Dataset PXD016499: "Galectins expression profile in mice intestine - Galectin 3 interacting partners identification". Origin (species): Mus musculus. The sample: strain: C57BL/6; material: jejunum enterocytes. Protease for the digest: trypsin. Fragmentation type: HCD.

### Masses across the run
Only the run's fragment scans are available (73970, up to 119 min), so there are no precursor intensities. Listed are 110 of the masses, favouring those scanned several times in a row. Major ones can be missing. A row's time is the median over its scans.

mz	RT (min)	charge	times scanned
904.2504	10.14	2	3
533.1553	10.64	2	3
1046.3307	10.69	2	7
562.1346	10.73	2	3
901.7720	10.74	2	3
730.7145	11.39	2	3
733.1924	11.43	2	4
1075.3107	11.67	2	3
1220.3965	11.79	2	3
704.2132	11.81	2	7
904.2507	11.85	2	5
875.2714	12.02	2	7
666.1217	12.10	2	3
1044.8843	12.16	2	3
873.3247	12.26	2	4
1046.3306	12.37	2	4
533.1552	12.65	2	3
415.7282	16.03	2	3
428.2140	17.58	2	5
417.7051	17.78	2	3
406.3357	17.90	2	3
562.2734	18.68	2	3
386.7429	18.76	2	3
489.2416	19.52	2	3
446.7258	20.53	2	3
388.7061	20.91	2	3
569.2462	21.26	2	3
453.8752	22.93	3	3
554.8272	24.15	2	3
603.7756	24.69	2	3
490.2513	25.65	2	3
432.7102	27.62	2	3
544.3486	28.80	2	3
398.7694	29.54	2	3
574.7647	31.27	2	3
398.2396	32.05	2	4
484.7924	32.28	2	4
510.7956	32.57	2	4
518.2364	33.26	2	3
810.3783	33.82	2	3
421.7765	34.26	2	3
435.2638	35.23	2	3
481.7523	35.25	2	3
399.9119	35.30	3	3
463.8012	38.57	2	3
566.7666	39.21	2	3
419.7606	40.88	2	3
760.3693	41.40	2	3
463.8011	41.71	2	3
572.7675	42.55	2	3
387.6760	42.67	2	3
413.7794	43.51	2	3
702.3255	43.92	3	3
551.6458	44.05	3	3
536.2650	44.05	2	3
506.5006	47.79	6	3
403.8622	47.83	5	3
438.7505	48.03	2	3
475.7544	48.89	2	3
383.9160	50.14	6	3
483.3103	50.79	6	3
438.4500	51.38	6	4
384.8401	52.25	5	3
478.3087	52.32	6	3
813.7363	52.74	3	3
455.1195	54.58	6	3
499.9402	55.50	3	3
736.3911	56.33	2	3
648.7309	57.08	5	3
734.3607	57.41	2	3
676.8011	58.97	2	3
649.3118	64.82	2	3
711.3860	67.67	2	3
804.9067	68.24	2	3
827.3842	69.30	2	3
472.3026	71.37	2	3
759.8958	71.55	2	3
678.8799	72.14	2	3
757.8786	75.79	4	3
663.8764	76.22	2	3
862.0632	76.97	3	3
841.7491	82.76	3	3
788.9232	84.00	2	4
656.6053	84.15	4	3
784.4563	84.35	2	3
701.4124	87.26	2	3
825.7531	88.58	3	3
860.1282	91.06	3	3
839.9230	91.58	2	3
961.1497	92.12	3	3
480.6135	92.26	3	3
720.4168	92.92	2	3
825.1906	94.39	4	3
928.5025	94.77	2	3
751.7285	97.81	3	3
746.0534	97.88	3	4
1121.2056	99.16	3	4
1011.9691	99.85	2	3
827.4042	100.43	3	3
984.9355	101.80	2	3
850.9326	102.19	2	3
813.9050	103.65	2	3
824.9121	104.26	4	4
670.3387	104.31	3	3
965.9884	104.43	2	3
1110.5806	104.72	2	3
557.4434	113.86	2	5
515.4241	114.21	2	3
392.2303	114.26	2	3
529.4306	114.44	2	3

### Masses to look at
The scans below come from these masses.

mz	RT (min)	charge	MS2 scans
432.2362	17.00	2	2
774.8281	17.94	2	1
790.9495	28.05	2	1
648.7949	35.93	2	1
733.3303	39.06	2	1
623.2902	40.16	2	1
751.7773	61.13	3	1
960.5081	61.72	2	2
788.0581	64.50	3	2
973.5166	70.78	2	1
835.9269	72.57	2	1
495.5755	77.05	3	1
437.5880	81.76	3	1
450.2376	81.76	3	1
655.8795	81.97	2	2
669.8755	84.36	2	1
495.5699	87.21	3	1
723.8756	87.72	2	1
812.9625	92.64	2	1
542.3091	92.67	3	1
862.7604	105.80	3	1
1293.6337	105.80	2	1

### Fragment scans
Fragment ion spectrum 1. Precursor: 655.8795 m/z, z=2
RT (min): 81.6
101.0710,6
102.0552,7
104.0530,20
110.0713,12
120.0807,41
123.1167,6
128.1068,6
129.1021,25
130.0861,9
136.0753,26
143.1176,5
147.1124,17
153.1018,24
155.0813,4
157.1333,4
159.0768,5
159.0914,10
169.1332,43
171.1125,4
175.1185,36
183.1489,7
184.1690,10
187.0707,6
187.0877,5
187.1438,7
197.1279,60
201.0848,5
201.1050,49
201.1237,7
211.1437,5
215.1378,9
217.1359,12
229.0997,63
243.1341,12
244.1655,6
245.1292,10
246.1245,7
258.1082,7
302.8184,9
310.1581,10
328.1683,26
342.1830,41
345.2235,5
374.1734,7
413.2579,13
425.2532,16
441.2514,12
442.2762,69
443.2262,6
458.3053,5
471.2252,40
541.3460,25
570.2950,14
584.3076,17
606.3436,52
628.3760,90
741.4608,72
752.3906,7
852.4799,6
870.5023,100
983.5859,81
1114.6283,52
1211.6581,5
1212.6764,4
Rank 1: VPMLELSVPGIR [0.99]
Annotation:
y1 175.1185
y3 345.2235
y4 442.2762
y5 541.3460
y6 628.3760
y7 741.4608
y8 870.5023
y9 983.5859
y10 1114.6283
y11(2+) 606.3436
b2 197.1279
b3 328.1683
b4 441.2514
b5 570.2950
y4-NH3 425.2532
b3-H2O 310.1581
a2 169.1332
a4 413.2579
internal-GI-CO 143.1176
internal-PG 155.0813
internal-GI 171.1125
internal-PM-CO 201.1050
internal-LS 201.1237
internal-LE-CO 215.1378
internal-ML-CO 217.1359
internal-PM 229.0997
internal-LE 243.1341
internal-ML 245.1292
internal-PML 342.1830
internal-MLE 374.1734
internal-PMLE 471.2252
internal-PMLEL 584.3076
imm E 102.0552
imm M 104.0530

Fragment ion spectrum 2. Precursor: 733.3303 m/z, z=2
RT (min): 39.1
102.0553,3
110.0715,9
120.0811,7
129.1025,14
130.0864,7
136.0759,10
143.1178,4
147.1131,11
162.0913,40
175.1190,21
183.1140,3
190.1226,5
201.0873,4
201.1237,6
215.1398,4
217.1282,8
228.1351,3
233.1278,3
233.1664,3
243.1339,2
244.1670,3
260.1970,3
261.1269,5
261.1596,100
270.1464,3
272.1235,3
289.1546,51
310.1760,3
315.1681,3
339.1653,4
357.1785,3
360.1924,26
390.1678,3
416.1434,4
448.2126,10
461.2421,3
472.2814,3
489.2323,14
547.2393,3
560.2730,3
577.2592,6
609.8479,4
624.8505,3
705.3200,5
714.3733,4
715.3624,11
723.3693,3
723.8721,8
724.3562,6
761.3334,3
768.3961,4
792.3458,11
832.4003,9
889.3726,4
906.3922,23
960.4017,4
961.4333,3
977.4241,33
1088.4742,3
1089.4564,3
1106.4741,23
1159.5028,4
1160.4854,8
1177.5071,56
Rank 1: (+26.02)-VYAEANSQESADR [0.75]; or other [0.25]
Annotation:
y1 175.1190
y4 448.2126
y5 577.2592
y6 705.3200
y7 792.3458
y8 906.3922
y9 977.4241
y10 1106.4741
y11 1177.5071
b2 289.1546
b3 360.1924
b4 489.2323
b5 560.2730
b7 761.3334
y8-NH3 889.3726
y9-NH3 960.4017
y10-NH3 1089.4564
y11-NH3 1160.4854
b11-NH3 1159.5028
a2 261.1596
a4 461.2421
internal-AE 201.0873
internal-AEA 272.1235
imm E 102.0553
imm Y 136.0759

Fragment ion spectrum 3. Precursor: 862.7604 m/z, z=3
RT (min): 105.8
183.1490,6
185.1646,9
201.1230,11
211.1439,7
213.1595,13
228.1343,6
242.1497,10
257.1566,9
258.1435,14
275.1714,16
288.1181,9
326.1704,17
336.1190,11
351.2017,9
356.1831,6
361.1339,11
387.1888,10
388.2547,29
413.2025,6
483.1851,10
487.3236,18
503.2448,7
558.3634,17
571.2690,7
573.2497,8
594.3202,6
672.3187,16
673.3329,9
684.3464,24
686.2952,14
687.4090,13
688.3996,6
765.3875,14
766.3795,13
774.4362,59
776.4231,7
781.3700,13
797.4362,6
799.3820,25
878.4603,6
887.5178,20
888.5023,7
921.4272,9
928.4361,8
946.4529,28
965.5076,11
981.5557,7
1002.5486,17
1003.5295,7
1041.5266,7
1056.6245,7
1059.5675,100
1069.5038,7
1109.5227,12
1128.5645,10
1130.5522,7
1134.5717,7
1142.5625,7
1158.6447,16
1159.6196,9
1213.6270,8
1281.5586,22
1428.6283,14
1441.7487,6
Rank 1: ASDSPIDLFYGDFVGDISEAVIQK [0.99]
Annotation:
y2 275.1714
y3 388.2547
y4 487.3236
y5 558.3634
y6 687.4090
y7 774.4362
y8 887.5178
y9 1002.5486
y10 1059.5675
y11 1158.6447
b4 361.1339
b6 571.2690
b7 686.2952
b8 799.3820
b9 946.4529
b10 1109.5227
b12 1281.5586
b13 1428.6283
y2-NH3 258.1435
b8-H2O 781.3700
b9-H2O 928.4361
internal-PI-CO 183.1490
internal-VI-CO 185.1646
internal-IS 201.1230
internal-PI 211.1439
internal-VI 213.1595
internal-IQ 242.1497
internal-SEA 288.1181
internal-PID 326.1704
internal-YGD 336.1190
internal-SEAV 387.1888
internal-DSPI 413.2025
internal-FYGD 483.1851

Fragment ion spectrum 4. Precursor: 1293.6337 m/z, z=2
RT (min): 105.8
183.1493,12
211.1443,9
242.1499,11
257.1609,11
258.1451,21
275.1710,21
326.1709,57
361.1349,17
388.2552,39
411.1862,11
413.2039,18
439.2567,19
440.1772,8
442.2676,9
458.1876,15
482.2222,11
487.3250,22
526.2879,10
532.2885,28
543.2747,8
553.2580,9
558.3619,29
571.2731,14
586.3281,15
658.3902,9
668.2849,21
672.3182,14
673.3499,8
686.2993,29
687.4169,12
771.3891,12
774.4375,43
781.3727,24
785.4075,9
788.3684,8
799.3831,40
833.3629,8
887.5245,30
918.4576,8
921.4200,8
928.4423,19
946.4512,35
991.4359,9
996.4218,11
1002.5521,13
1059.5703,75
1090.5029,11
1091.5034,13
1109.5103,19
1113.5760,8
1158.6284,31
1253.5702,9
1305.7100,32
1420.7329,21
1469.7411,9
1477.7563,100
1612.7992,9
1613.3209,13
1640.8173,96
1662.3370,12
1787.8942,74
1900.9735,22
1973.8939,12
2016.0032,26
Same neutral mass as scan 3, in a different charge state and at about the same time. Recurring here: scan 3's y3, y4, y5, y7, y8, y9, y10 and y11.
Rank 1: ASDSPIDLFYGDFVGDISEAVIQK [0.99]
Annotation:
y2 275.1710
y3 388.2552
y4 487.3250
y5 558.3619
y7 774.4375
y8 887.5245
y9 1002.5521
y10 1059.5703
y11 1158.6284
y12 1305.7100
y13 1420.7329
y14 1477.7563
y15 1640.8173
y16 1787.8942
y17 1900.9735
y18 2016.0032
y20(2+) 1113.5760
b4 361.1349
b5 458.1876
b6 571.2731
b7 686.2993
b8 799.3831
b9 946.4512
b10 1109.5103
y2-H2O 257.1609
y2-NH3 258.1451
b5-H2O 440.1772
b6-H2O 553.2580
b7-H2O 668.2849
b8-H2O 781.3727
b9-H2O 928.4423
b10-H2O 1091.5034
a6 543.2747
a8 771.3891
a9 918.4576
internal-PI-CO 183.1493
internal-PI 211.1443
internal-IQ 242.1499
internal-PID 326.1709
internal-DSPI 413.2039
internal-PIDL 439.2567
internal-PIDLF 586.3281

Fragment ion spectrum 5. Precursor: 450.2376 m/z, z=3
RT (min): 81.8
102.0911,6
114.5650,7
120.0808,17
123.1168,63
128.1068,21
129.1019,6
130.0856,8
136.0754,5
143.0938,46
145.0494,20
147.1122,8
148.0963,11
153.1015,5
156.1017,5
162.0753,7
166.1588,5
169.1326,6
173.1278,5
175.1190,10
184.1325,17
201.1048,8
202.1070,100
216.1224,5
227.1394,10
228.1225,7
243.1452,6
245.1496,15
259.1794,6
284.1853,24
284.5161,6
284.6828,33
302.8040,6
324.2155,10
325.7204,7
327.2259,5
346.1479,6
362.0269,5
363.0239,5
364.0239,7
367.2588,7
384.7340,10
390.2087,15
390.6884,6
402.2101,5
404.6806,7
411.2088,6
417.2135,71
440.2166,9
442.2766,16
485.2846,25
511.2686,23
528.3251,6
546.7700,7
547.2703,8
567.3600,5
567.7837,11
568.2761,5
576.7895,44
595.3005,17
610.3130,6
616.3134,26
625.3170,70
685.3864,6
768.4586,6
Rank 1: VPMLELSVPGIR + a calcium ion in place of two protons (+37.947 Da) (site open) [0.40]; or other [0.60]
Annotation:
y1 175.1190
y4 442.2766
y9(2+) 511.2686
y10(2+) 576.7895
y11(2+) 625.3170
y11(3+) 417.2135
y10-H2O(2+) 567.7837
y10-NH3(2+) 568.2761
y11-H2O(2+) 616.3134
a2 169.1326

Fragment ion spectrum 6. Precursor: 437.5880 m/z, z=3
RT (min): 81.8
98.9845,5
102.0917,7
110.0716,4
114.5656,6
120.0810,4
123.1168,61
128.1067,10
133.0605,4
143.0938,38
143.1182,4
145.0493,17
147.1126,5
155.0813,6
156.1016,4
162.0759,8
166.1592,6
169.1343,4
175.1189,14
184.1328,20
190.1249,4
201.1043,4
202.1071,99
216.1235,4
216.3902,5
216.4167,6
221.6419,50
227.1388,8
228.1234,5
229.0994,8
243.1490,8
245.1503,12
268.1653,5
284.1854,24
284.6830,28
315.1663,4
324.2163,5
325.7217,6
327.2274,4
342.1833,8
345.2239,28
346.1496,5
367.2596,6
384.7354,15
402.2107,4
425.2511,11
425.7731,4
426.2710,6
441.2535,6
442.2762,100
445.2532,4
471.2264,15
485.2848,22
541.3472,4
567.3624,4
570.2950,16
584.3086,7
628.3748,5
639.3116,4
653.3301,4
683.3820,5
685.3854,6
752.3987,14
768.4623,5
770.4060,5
The same neutral mass as scan 1, at another charge and at about the same time. Shared peaks include that scan's b4, b5, y1, y3, y4, y5 and y6.
Rank 1: VPMLELSVPGIR [0.99]
Annotation:
y1 175.1189
y3 345.2239
y4 442.2762
y4(2+) 221.6419
y5 541.3472
y6 628.3748
b4 441.2535
b5 570.2950
b6 683.3820
b7 770.4060
y4-NH3 425.2511
b7-H2O 752.3987
a2 169.1343
internal-PGI 268.1653
internal-PML 342.1833
internal-PMLE 471.2264
internal-PMLEL 584.3086

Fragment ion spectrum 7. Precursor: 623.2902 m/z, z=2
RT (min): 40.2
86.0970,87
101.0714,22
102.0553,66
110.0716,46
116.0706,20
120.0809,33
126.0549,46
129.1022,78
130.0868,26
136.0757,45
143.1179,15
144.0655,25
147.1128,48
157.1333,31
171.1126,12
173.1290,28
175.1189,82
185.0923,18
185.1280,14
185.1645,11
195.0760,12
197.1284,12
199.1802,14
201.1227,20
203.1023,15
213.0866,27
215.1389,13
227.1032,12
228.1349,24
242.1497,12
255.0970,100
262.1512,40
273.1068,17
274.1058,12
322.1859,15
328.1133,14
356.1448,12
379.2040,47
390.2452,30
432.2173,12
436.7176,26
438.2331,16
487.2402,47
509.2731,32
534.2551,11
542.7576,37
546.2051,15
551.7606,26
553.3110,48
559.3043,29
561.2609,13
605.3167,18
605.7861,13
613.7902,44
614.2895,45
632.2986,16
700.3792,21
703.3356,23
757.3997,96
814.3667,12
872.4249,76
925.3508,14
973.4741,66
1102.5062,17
Rank 1: (+42.01)-TETDGFYKSR [0.99]
Annotation:
y1 175.1189
y2 262.1512
y3 390.2452
y4 553.3110
y5 700.3792
y6 757.3997
y6(2+) 379.2040
y7 872.4249
y7(2+) 436.7176
y8 973.4741
y8(2+) 487.2402
y9 1102.5062
y9(2+) 551.7606
b1 144.0655
b2 273.1068
b5 546.2051
y9-H2O(2+) 542.7576
b2-H2O 255.0970
b3-H2O 356.1448
a1 116.0706
parent-H2O(2+) 614.2895
internal-TDG 274.1058
imm E 102.0553
imm F 120.0809
imm Y 136.0757
Probable co-eluting peptide: VDAHEEDELQAAEEQR (3+), giving y3 432.2173, y4 561.2609, y5 632.2986, y6 703.3356, b8 925.3508

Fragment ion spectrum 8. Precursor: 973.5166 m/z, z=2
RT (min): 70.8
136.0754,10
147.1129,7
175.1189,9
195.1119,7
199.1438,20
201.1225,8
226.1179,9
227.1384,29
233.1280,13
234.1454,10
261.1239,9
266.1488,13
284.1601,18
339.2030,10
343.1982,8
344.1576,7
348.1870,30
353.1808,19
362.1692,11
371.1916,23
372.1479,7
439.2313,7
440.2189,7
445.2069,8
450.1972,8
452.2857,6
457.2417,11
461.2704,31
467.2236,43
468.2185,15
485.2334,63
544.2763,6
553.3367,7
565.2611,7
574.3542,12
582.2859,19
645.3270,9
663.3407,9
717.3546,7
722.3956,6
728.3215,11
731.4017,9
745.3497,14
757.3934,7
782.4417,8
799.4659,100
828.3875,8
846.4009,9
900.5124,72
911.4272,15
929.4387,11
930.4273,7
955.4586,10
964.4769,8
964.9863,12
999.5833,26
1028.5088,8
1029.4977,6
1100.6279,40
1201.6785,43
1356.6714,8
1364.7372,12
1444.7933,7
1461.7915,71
Rank 1: (+26.02)-LSGSNPYTTVTPQIINSK [0.85]; or other [0.15]
Annotation:
y1 147.1129
y2 234.1454
y3 348.1870
y4 461.2704
y5 574.3542
y7 799.4659
y8 900.5124
y9 999.5833
y10 1100.6279
y11 1201.6785
y12 1364.7372
y13 1461.7915
y13(2+) 731.4017
b2 227.1384
b3 284.1601
b4 371.1916
b5 485.2334
b6 582.2859
b7 745.3497
b8 846.4009
y7-NH3 782.4417
y13-H2O(2+) 722.3956
b3-H2O 266.1488
b4-H2O 353.1808
b5-H2O 467.2236
b6-NH3 565.2611
b7-NH3 728.3215
b8-H2O 828.3875
b9-H2O 929.4387
b10-H2O 1028.5088
a2 199.1438
a4 343.1982
a5 457.2417
a7 717.3546
internal-TV 201.1225
internal-PQ 226.1179
internal-PY-CO 233.1280
internal-PY 261.1239
internal-PQI 339.2030
internal-PYT-H2O 344.1576
internal-PYT 362.1692
internal-PQII 452.2857
imm Y 136.0754

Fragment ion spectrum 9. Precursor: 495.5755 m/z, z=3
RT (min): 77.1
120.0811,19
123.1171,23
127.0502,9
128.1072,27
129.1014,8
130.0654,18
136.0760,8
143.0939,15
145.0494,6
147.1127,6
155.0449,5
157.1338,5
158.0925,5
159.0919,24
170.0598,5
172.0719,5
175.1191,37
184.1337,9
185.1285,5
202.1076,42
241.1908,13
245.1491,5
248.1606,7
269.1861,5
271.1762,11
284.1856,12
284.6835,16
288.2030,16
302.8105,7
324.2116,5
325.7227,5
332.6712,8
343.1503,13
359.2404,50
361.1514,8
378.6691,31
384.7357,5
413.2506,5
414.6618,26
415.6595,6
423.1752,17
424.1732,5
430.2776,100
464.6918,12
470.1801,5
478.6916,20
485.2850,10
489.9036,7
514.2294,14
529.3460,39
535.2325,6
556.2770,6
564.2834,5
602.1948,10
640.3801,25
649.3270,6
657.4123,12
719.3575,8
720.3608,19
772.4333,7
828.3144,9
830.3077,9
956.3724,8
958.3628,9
Rank 1: GNWGFLDQVAALR + a potassium ion in place of a proton (+37.956 Da) (site open) [0.90]
Annotation:
y1 175.1191
y2 288.2030
y3 359.2404
y4 430.2776
y5 529.3460
y10(2+) 564.2834
b2 172.0719
b7 828.3144
b8 956.3724
y1-NH3 158.0925
y2-NH3 271.1762
y4-NH3 413.2506
y6-NH3 640.3801
b2-NH3 155.0449
internal-AL-CO 157.1338
internal-AL 185.1285
imm F 120.0811
imm W 159.0919

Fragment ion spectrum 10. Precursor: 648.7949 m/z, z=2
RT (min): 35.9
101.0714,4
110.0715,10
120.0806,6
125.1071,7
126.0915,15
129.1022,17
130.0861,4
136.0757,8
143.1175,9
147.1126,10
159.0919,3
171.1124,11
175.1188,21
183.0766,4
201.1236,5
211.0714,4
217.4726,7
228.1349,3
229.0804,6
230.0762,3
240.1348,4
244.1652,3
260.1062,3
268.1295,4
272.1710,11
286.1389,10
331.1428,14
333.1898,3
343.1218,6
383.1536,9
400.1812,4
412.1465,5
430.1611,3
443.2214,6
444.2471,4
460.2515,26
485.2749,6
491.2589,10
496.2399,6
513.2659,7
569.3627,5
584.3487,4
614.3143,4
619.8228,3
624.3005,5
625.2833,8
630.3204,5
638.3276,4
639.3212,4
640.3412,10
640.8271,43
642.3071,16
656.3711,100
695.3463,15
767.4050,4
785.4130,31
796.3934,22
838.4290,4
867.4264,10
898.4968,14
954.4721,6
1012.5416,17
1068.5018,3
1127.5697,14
Rank 1: (+42.01)-ADNSATGFGTGTR [0.80]; or other [0.20]
Annotation:
y1 175.1188
y3 333.1898
y5 491.2589
y6 638.3276
y7 695.3463
y8 796.3934
y9 867.4264
y10 954.4721
y11 1068.5018
b2 229.0804
b3 343.1218
b4 430.1611
b2-H2O 211.0714
b4-H2O 412.1465
imm F 120.0806

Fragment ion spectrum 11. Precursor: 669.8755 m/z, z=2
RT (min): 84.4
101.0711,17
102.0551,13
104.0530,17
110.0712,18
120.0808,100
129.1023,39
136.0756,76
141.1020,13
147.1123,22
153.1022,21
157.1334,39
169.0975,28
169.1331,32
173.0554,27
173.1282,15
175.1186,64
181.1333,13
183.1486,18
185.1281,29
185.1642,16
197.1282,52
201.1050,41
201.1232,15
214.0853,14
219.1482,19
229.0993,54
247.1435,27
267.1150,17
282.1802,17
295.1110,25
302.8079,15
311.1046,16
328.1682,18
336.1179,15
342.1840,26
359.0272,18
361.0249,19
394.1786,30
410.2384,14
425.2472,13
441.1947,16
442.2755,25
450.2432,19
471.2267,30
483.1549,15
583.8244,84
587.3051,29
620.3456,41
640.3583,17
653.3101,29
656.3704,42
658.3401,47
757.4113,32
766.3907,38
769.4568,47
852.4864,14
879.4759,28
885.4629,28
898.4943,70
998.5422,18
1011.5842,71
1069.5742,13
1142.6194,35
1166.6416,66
Relative to scan 1, this peptide measures about 27.99 Da heavier. Shared peaks include scan 1's b2, b3, y1 and y4. Moved by the same mass: that scan's y6 to 656.3704, y7 to 769.4568, y8 to 898.4943, y9 to 1011.5842, y10 to 1142.6194.
Rank 1: VPMLELS(+27.99)VPGIR [0.90]
Annotation:
y1 175.1186
y4 442.2755
y6 656.3704
y7 769.4568
y8 898.4943
y9 1011.5842
y10 1142.6194
y11(2+) 620.3456
b2 197.1282
b3 328.1682
y4-NH3 425.2472
a2 169.1331
internal-PML 342.1840
internal-PMLE 471.2267
imm E 102.0551
imm M 104.0530

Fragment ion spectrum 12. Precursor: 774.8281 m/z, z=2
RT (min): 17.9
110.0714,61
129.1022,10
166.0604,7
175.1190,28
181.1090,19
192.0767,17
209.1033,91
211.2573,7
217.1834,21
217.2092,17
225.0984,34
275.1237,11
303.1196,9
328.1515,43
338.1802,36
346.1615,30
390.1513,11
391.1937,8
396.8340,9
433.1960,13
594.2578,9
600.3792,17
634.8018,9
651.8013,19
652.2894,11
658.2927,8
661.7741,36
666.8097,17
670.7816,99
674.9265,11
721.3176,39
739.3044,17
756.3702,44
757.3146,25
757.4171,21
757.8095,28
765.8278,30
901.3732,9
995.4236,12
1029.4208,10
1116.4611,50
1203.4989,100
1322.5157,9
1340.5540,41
Rank 1: AHHSSQEMSSEYR [0.99]
Annotation:
y1 175.1190
y2 338.1802
y7 901.3732
y8 1029.4208
y9 1116.4611
y10 1203.4989
y11 1340.5540
y11(2+) 670.7816
y12(2+) 739.3044
b2 209.1033
b3 346.1615
b4 433.1960
y11-H2O(2+) 661.7741
b3-H2O 328.1515
a2 181.1090
parent-H2O(2+) 765.8278
internal-HS 225.0984
internal-HH 275.1237
imm H 110.0714

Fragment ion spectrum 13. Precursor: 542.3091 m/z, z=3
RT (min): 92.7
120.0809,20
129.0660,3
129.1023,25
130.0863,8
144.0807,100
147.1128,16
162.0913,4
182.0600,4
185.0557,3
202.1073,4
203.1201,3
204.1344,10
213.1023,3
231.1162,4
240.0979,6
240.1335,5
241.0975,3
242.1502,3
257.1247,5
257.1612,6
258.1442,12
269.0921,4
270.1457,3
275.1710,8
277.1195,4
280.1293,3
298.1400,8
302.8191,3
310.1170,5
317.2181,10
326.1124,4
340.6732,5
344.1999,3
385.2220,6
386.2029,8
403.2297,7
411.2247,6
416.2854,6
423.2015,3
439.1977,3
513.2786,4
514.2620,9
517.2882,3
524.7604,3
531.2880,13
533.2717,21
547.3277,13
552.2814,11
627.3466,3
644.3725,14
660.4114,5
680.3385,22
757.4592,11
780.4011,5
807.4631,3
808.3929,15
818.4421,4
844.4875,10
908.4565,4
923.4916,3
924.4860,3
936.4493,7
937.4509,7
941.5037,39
Rank 1: VKLTDFNFLMVLGK [0.99]
Annotation:
y1 147.1128
y2 204.1344
y3 317.2181
y4 416.2854
y5 547.3277
y6 660.4114
b7 818.4421
y1-H2O 129.1023
y1-NH3 130.0863
b9-NH3(2+) 531.2880
imm F 120.0809

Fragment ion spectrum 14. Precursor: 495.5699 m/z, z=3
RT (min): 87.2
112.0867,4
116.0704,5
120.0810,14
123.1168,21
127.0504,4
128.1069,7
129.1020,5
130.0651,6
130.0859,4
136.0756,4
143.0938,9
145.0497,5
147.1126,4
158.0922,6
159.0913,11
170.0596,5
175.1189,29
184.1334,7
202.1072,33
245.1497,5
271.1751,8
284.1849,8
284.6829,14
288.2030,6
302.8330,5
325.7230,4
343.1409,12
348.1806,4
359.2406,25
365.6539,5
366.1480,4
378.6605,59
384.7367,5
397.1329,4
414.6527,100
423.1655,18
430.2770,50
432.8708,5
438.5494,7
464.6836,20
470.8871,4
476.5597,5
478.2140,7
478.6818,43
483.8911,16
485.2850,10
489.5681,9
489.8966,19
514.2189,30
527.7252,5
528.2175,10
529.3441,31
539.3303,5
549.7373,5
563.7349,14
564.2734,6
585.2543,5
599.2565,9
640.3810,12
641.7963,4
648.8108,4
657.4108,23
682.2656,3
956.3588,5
The same precursor as scan 9, but 10 min later. A modification may sit on another residue here, which would move the fragments between the two sites. Shared peaks include scan 9's b8, y1, y2, y3, y4, y5 and y10(2+).
Rank 1: GNWGFLDQVAALR and a calcium ion in place of two protons (+37.947 Da), position not fixed by the fragments [0.90]
Annotation:
y1 175.1189
y2 288.2030
y3 359.2406
y4 430.2770
y5 529.3441
y6 657.4108
y10(2+) 564.2734
y11(3+) 438.5494
y12(3+) 476.5597
b8 956.3588
y1-NH3 158.0922
y2-NH3 271.1751
y6-NH3 640.3810
y11-NH3(2+) 648.8108
parent-H2O(3+) 489.5681
parent-NH3(3+) 489.8966
imm R-NH3 112.0867
imm F 120.0810
imm W 159.0913

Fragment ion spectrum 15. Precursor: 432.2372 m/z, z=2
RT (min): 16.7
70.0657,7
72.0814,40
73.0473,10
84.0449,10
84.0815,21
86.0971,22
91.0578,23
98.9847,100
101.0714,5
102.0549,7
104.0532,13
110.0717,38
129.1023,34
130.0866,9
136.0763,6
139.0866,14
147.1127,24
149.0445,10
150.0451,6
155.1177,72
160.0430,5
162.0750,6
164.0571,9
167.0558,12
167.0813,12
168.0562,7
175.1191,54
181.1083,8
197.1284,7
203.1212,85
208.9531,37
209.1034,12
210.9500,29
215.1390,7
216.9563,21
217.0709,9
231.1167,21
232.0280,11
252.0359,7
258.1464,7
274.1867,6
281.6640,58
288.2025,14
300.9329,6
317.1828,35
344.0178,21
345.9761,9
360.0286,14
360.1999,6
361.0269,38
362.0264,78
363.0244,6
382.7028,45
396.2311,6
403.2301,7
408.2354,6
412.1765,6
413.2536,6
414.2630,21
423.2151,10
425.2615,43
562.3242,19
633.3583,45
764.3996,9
Rank 1: VMAHHLR [0.99]
Annotation:
y1 175.1191
y2 288.2025
y3 425.2615
y4 562.3242
y4(2+) 281.6640
y5 633.3583
y5(2+) 317.1828
y6 764.3996
y6(2+) 382.7028
b2 231.1167
y3-NH3 408.2354
a2 203.1212
internal-AH-CO 181.1083
internal-AH 209.1034
imm V 72.0814
imm L/I 86.0971
imm M 104.0532
imm H 110.0717

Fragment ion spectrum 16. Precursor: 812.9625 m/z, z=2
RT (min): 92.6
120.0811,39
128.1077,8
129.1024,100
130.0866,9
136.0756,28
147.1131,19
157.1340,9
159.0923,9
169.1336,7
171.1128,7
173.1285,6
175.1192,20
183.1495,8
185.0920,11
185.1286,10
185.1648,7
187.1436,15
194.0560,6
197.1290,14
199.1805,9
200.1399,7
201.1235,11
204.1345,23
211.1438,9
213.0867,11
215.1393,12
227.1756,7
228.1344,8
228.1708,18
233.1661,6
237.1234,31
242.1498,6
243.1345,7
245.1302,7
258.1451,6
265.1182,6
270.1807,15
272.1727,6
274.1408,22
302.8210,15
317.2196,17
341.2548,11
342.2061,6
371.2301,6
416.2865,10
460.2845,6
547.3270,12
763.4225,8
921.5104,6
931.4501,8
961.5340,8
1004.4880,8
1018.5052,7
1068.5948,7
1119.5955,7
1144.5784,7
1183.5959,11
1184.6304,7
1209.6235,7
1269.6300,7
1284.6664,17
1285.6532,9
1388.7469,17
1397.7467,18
Same neutral mass as scan 13, at another charge and at about the same time. Recurring here: that scan's y1, y2, y3, y4 and y5.
Rank 1: VKLTDFNFLMVLGK [0.99]
Annotation:
y1 147.1131
y2 204.1345
y3 317.2196
y4 416.2865
y5 547.3270
y8 921.5104
y9 1068.5948
y11 1284.6664
y12 1397.7467
y13(2+) 763.4225
b2 228.1708
b3 341.2548
b10 1209.6235
y1-H2O 129.1024
y1-NH3 130.0866
b2-NH3 211.1438
internal-VLG 270.1807
imm F 120.0811

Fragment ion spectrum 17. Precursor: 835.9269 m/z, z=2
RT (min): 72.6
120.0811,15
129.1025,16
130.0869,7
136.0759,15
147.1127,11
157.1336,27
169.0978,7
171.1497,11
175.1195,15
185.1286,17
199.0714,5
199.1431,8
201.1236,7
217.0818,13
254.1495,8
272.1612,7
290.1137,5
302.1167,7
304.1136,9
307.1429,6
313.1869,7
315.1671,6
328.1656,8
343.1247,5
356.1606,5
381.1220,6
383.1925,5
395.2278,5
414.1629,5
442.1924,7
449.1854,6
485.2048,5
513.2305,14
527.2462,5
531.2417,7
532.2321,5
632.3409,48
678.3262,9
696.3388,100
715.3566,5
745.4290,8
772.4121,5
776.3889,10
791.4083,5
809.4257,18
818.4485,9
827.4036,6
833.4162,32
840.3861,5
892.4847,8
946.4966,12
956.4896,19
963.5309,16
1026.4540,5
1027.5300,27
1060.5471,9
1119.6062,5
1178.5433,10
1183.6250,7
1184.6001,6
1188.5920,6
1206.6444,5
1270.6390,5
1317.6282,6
Rank 1: AISESGVAFIPGM(+15.99)FTK [0.99]
Annotation:
y1 147.1127
y3 395.2278
y6 696.3388
y7 809.4257
y8 956.4896
y9 1027.5300
y11 1183.6250
y12 1270.6390
b2 185.1286
b3 272.1612
b8 715.3566
y1-H2O 129.1025
y1-NH3 130.0869
y6-CH4SO 632.3409
y6-H2O 678.3262
y7-CH4SO 745.4290
y7-H2O 791.4083
y9-CH4SO 963.5309
y12-CH4SO 1206.6444
b3-H2O 254.1495
b4-H2O 383.1925
b6-H2O 527.2462
a2 157.1336
parent-NH3(2+) 827.4036
internal-SE-H2O 199.0714
internal-IS 201.1236
internal-SE 217.0818
internal-PGM(+15.99) 302.1167
internal-SES 304.1136
internal-SGVA 315.1671
internal-PGM(+15.99)F 449.1854
imm F 120.0811

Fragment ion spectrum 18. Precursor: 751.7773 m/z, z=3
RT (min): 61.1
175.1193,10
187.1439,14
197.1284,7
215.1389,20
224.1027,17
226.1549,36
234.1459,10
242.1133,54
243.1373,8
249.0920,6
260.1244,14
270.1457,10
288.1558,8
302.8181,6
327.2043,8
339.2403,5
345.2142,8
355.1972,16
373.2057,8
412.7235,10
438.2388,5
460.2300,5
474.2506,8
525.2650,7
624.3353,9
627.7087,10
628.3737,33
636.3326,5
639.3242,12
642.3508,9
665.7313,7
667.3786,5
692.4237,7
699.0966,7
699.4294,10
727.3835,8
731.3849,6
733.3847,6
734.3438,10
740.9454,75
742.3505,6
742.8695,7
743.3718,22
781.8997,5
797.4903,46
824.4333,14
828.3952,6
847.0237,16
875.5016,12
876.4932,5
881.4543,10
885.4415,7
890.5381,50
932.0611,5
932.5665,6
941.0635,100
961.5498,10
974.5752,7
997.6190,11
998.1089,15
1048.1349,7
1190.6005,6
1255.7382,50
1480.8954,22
Rank 1: GTTITSVLPKPALVASRVEVSK [0.99]
Annotation:
y2 234.1459
y8 875.5016
y9 974.5752
y12 1255.7382
y12(2+) 628.3737
y13(2+) 692.4237
y14 1480.8954
y14(2+) 740.9454
y15(2+) 797.4903
y16(2+) 847.0237
y17(2+) 890.5381
y18(2+) 941.0635
y19(2+) 997.6190
y20(2+) 1048.1349
b3 260.1244
b4 373.2057
b5 474.2506
y18-H2O(2+) 932.0611
y18-NH3(2+) 932.5665
b3-H2O 242.1133
b4-H2O 355.1972
b7-H2O 642.3508
a4 345.2142
internal-TI-CO 187.1439
internal-TI-H2O 197.1284
internal-TI 215.1389
internal-PK 226.1549
internal-TSV-H2O 270.1457
internal-TSV 288.1558
internal-LPK 339.2403

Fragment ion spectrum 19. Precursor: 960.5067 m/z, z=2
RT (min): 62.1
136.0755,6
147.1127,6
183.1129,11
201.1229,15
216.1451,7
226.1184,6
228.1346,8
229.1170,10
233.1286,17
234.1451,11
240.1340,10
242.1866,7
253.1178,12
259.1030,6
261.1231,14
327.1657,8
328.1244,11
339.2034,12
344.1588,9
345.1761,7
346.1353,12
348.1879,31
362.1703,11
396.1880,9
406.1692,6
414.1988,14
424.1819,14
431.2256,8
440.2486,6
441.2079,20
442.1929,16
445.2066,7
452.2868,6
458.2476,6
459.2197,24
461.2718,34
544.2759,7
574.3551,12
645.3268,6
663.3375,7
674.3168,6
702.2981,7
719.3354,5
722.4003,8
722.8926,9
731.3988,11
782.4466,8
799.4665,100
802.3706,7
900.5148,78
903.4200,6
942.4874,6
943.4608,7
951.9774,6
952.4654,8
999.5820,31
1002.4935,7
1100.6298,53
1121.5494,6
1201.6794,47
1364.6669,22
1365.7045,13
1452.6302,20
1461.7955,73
Compared with scan 8, the neutral mass is about 26.02 Da lighter. The peaks in common include that scan's y5, y7, y8, y9, y10, y11, y13 and y13(2+). Moved by the same mass: that scan's b2 to 201.1229, b4 to 345.1761, b5 to 459.2197, b7 to 719.3354.
Rank 1: LSGSNPYTTVTPQIINSK [0.99]
Annotation:
y1 147.1127
y2 234.1451
y3 348.1879
y4 461.2718
y5 574.3551
y7 799.4665
y8 900.5148
y9 999.5820
y10 1100.6298
y11 1201.6794
y13 1461.7955
y13(2+) 731.3988
b2 201.1229
b4 345.1761
b5 459.2197
b7 719.3354
b11 1121.5494
y7-NH3 782.4466
y13-H2O(2+) 722.4003
y13-NH3(2+) 722.8926
b2-H2O 183.1129
b3-H2O 240.1340
b4-H2O 327.1657
b5-H2O 441.2079
b5-NH3 442.1929
b8-H2O 802.3706
b9-H2O 903.4200
b10-H2O 1002.4935
a5 431.2256
internal-PQ 226.1184
internal-IN 228.1346
internal-PY-CO 233.1286
internal-GSN 259.1030
internal-PY 261.1231
internal-PQI 339.2034
internal-PYT-H2O 344.1588
internal-SGSN 346.1353
internal-PYT 362.1703
internal-TPQI 440.2486
internal-PQII 452.2868
internal-PYTTVT 663.3375
imm Y 136.0755

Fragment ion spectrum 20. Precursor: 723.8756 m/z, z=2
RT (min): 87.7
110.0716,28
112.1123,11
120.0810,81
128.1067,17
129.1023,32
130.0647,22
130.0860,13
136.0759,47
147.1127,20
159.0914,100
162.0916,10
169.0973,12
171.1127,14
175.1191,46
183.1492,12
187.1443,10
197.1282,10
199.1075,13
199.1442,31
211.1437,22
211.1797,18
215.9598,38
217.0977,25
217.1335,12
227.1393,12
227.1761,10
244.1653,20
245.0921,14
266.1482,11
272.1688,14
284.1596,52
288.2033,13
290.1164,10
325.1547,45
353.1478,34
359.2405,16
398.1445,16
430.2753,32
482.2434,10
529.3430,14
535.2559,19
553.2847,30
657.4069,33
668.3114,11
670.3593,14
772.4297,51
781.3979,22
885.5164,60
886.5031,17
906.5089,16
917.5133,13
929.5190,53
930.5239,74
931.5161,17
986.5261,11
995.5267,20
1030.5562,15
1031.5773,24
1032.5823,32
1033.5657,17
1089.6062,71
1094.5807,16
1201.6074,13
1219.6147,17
Compared with scan 14, the neutral mass is about 37.95 Da lighter. The peaks in common include scan 14's y1, y2, y3, y4, y5 and y6.
Rank 1: GNWGFLDQVAALR [0.99]
Annotation:
y1 175.1191
y2 288.2033
y3 359.2405
y4 430.2753
y5 529.3430
y6 657.4069
y7 772.4297
y8 885.5164
y9 1032.5823
y10 1089.6062
b4-NH3 398.1445
imm F 120.0810
imm W 159.0914

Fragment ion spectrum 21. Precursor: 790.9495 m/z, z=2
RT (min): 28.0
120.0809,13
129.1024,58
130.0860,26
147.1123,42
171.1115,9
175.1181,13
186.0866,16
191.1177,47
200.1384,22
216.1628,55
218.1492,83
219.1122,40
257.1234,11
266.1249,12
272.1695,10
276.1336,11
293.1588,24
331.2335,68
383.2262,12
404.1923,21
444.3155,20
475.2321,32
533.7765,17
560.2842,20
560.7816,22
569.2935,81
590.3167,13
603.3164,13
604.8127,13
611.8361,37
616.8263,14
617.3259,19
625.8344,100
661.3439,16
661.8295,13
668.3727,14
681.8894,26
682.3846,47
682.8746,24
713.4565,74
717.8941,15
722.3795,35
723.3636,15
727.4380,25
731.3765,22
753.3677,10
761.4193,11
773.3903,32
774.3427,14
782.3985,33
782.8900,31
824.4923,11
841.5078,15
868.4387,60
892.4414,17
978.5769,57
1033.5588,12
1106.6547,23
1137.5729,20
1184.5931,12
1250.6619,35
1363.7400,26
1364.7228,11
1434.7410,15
Rank 1: AFGQAKHQPTAIIAK [0.99]
Annotation:
y1 147.1123
y2 218.1492
y3 331.2335
y4 444.3155
y7 713.4565
y8 841.5078
y9 978.5769
y10 1106.6547
y13(2+) 681.8894
b2 219.1122
b3 276.1336
b4 404.1923
b5 475.2321
b6 603.3164
b8 868.4387
b10(2+) 533.7765
b11 1137.5729
b11(2+) 569.2935
b12 1250.6619
b12(2+) 625.8344
b13 1363.7400
b13(2+) 682.3846
b14(2+) 717.8941
y1-H2O 129.1024
y1-NH3 130.0860
y2-H2O 200.1384
y8-NH3 824.4923
b7-H2O 722.3795
b7-NH3 723.3636
b11-H2O(2+) 560.2842
b11-NH3(2+) 560.7816
b12-H2O(2+) 616.8263
b12-NH3(2+) 617.3259
a2 191.1177
internal-GQ 186.0866
internal-GQA 257.1234
internal-HQ 266.1249
internal-PTAI 383.2262
imm F 120.0809

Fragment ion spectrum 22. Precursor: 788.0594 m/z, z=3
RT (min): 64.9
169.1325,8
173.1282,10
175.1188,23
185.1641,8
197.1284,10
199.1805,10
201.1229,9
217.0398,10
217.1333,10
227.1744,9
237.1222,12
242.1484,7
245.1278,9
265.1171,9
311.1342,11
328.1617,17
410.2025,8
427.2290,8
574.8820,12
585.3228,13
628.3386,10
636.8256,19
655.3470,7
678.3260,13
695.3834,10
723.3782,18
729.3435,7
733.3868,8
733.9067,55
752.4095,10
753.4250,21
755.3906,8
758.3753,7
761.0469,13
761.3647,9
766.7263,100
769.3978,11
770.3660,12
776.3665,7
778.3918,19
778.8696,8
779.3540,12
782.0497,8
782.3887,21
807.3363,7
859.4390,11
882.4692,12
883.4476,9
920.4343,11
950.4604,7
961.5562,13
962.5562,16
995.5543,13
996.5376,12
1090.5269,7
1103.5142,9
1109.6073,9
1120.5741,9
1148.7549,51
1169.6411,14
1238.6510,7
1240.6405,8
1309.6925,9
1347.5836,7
Rank 1: RPVLDREYQDIEEM(+15.99)IFHR [0.60]; or other [0.40]
Annotation:
y1 175.1188
y8 1090.5269
y17(2+) 1103.5142
b10(2+) 636.8256
parent-CH4SO(3+) 766.7263
parent-H2O(3+) 782.0497
parent-NH3(3+) 782.3887

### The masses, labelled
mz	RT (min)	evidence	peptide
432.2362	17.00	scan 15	VMAHHLR
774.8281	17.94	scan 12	AHHSSQEMSSEYR
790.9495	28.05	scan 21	AFGQAKHQPTAIIAK
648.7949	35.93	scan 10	(+42.01)-ADNSATGFGTGTR (uncertain)
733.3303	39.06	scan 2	(+26.02)-VYAEANSQESADR (uncertain)
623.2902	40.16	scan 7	(+42.01)-TETDGFYKSR
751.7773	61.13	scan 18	GTTITSVLPKPALVASRVEVSK
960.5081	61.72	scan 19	LSGSNPYTTVTPQIINSK
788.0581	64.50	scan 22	RPVLDREYQDIEEM(+15.99)IFHR (uncertain)
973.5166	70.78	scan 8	(+26.02)-LSGSNPYTTVTPQIINSK
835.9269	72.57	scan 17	AISESGVAFIPGM(+15.99)FTK
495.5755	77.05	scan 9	GNWGFLDQVAALR plus a potassium ion in place of a proton (+37.956 Da), site not determined
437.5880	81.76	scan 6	VPMLELSVPGIR
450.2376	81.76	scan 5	VPMLELSVPGIR with a calcium ion in place of two protons (+37.947 Da); the site is not settled (only a guess)
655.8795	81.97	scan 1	VPMLELSVPGIR
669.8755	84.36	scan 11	VPMLELS(+27.99)VPGIR
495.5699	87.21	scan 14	GNWGFLDQVAALR, carrying a calcium ion in place of two protons (+37.947 Da) at an undetermined site
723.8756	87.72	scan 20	GNWGFLDQVAALR
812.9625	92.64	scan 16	VKLTDFNFLMVLGK
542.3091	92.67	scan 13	VKLTDFNFLMVLGK
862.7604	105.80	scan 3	ASDSPIDLFYGDFVGDISEAVIQK
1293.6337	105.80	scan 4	ASDSPIDLFYGDFVGDISEAVIQK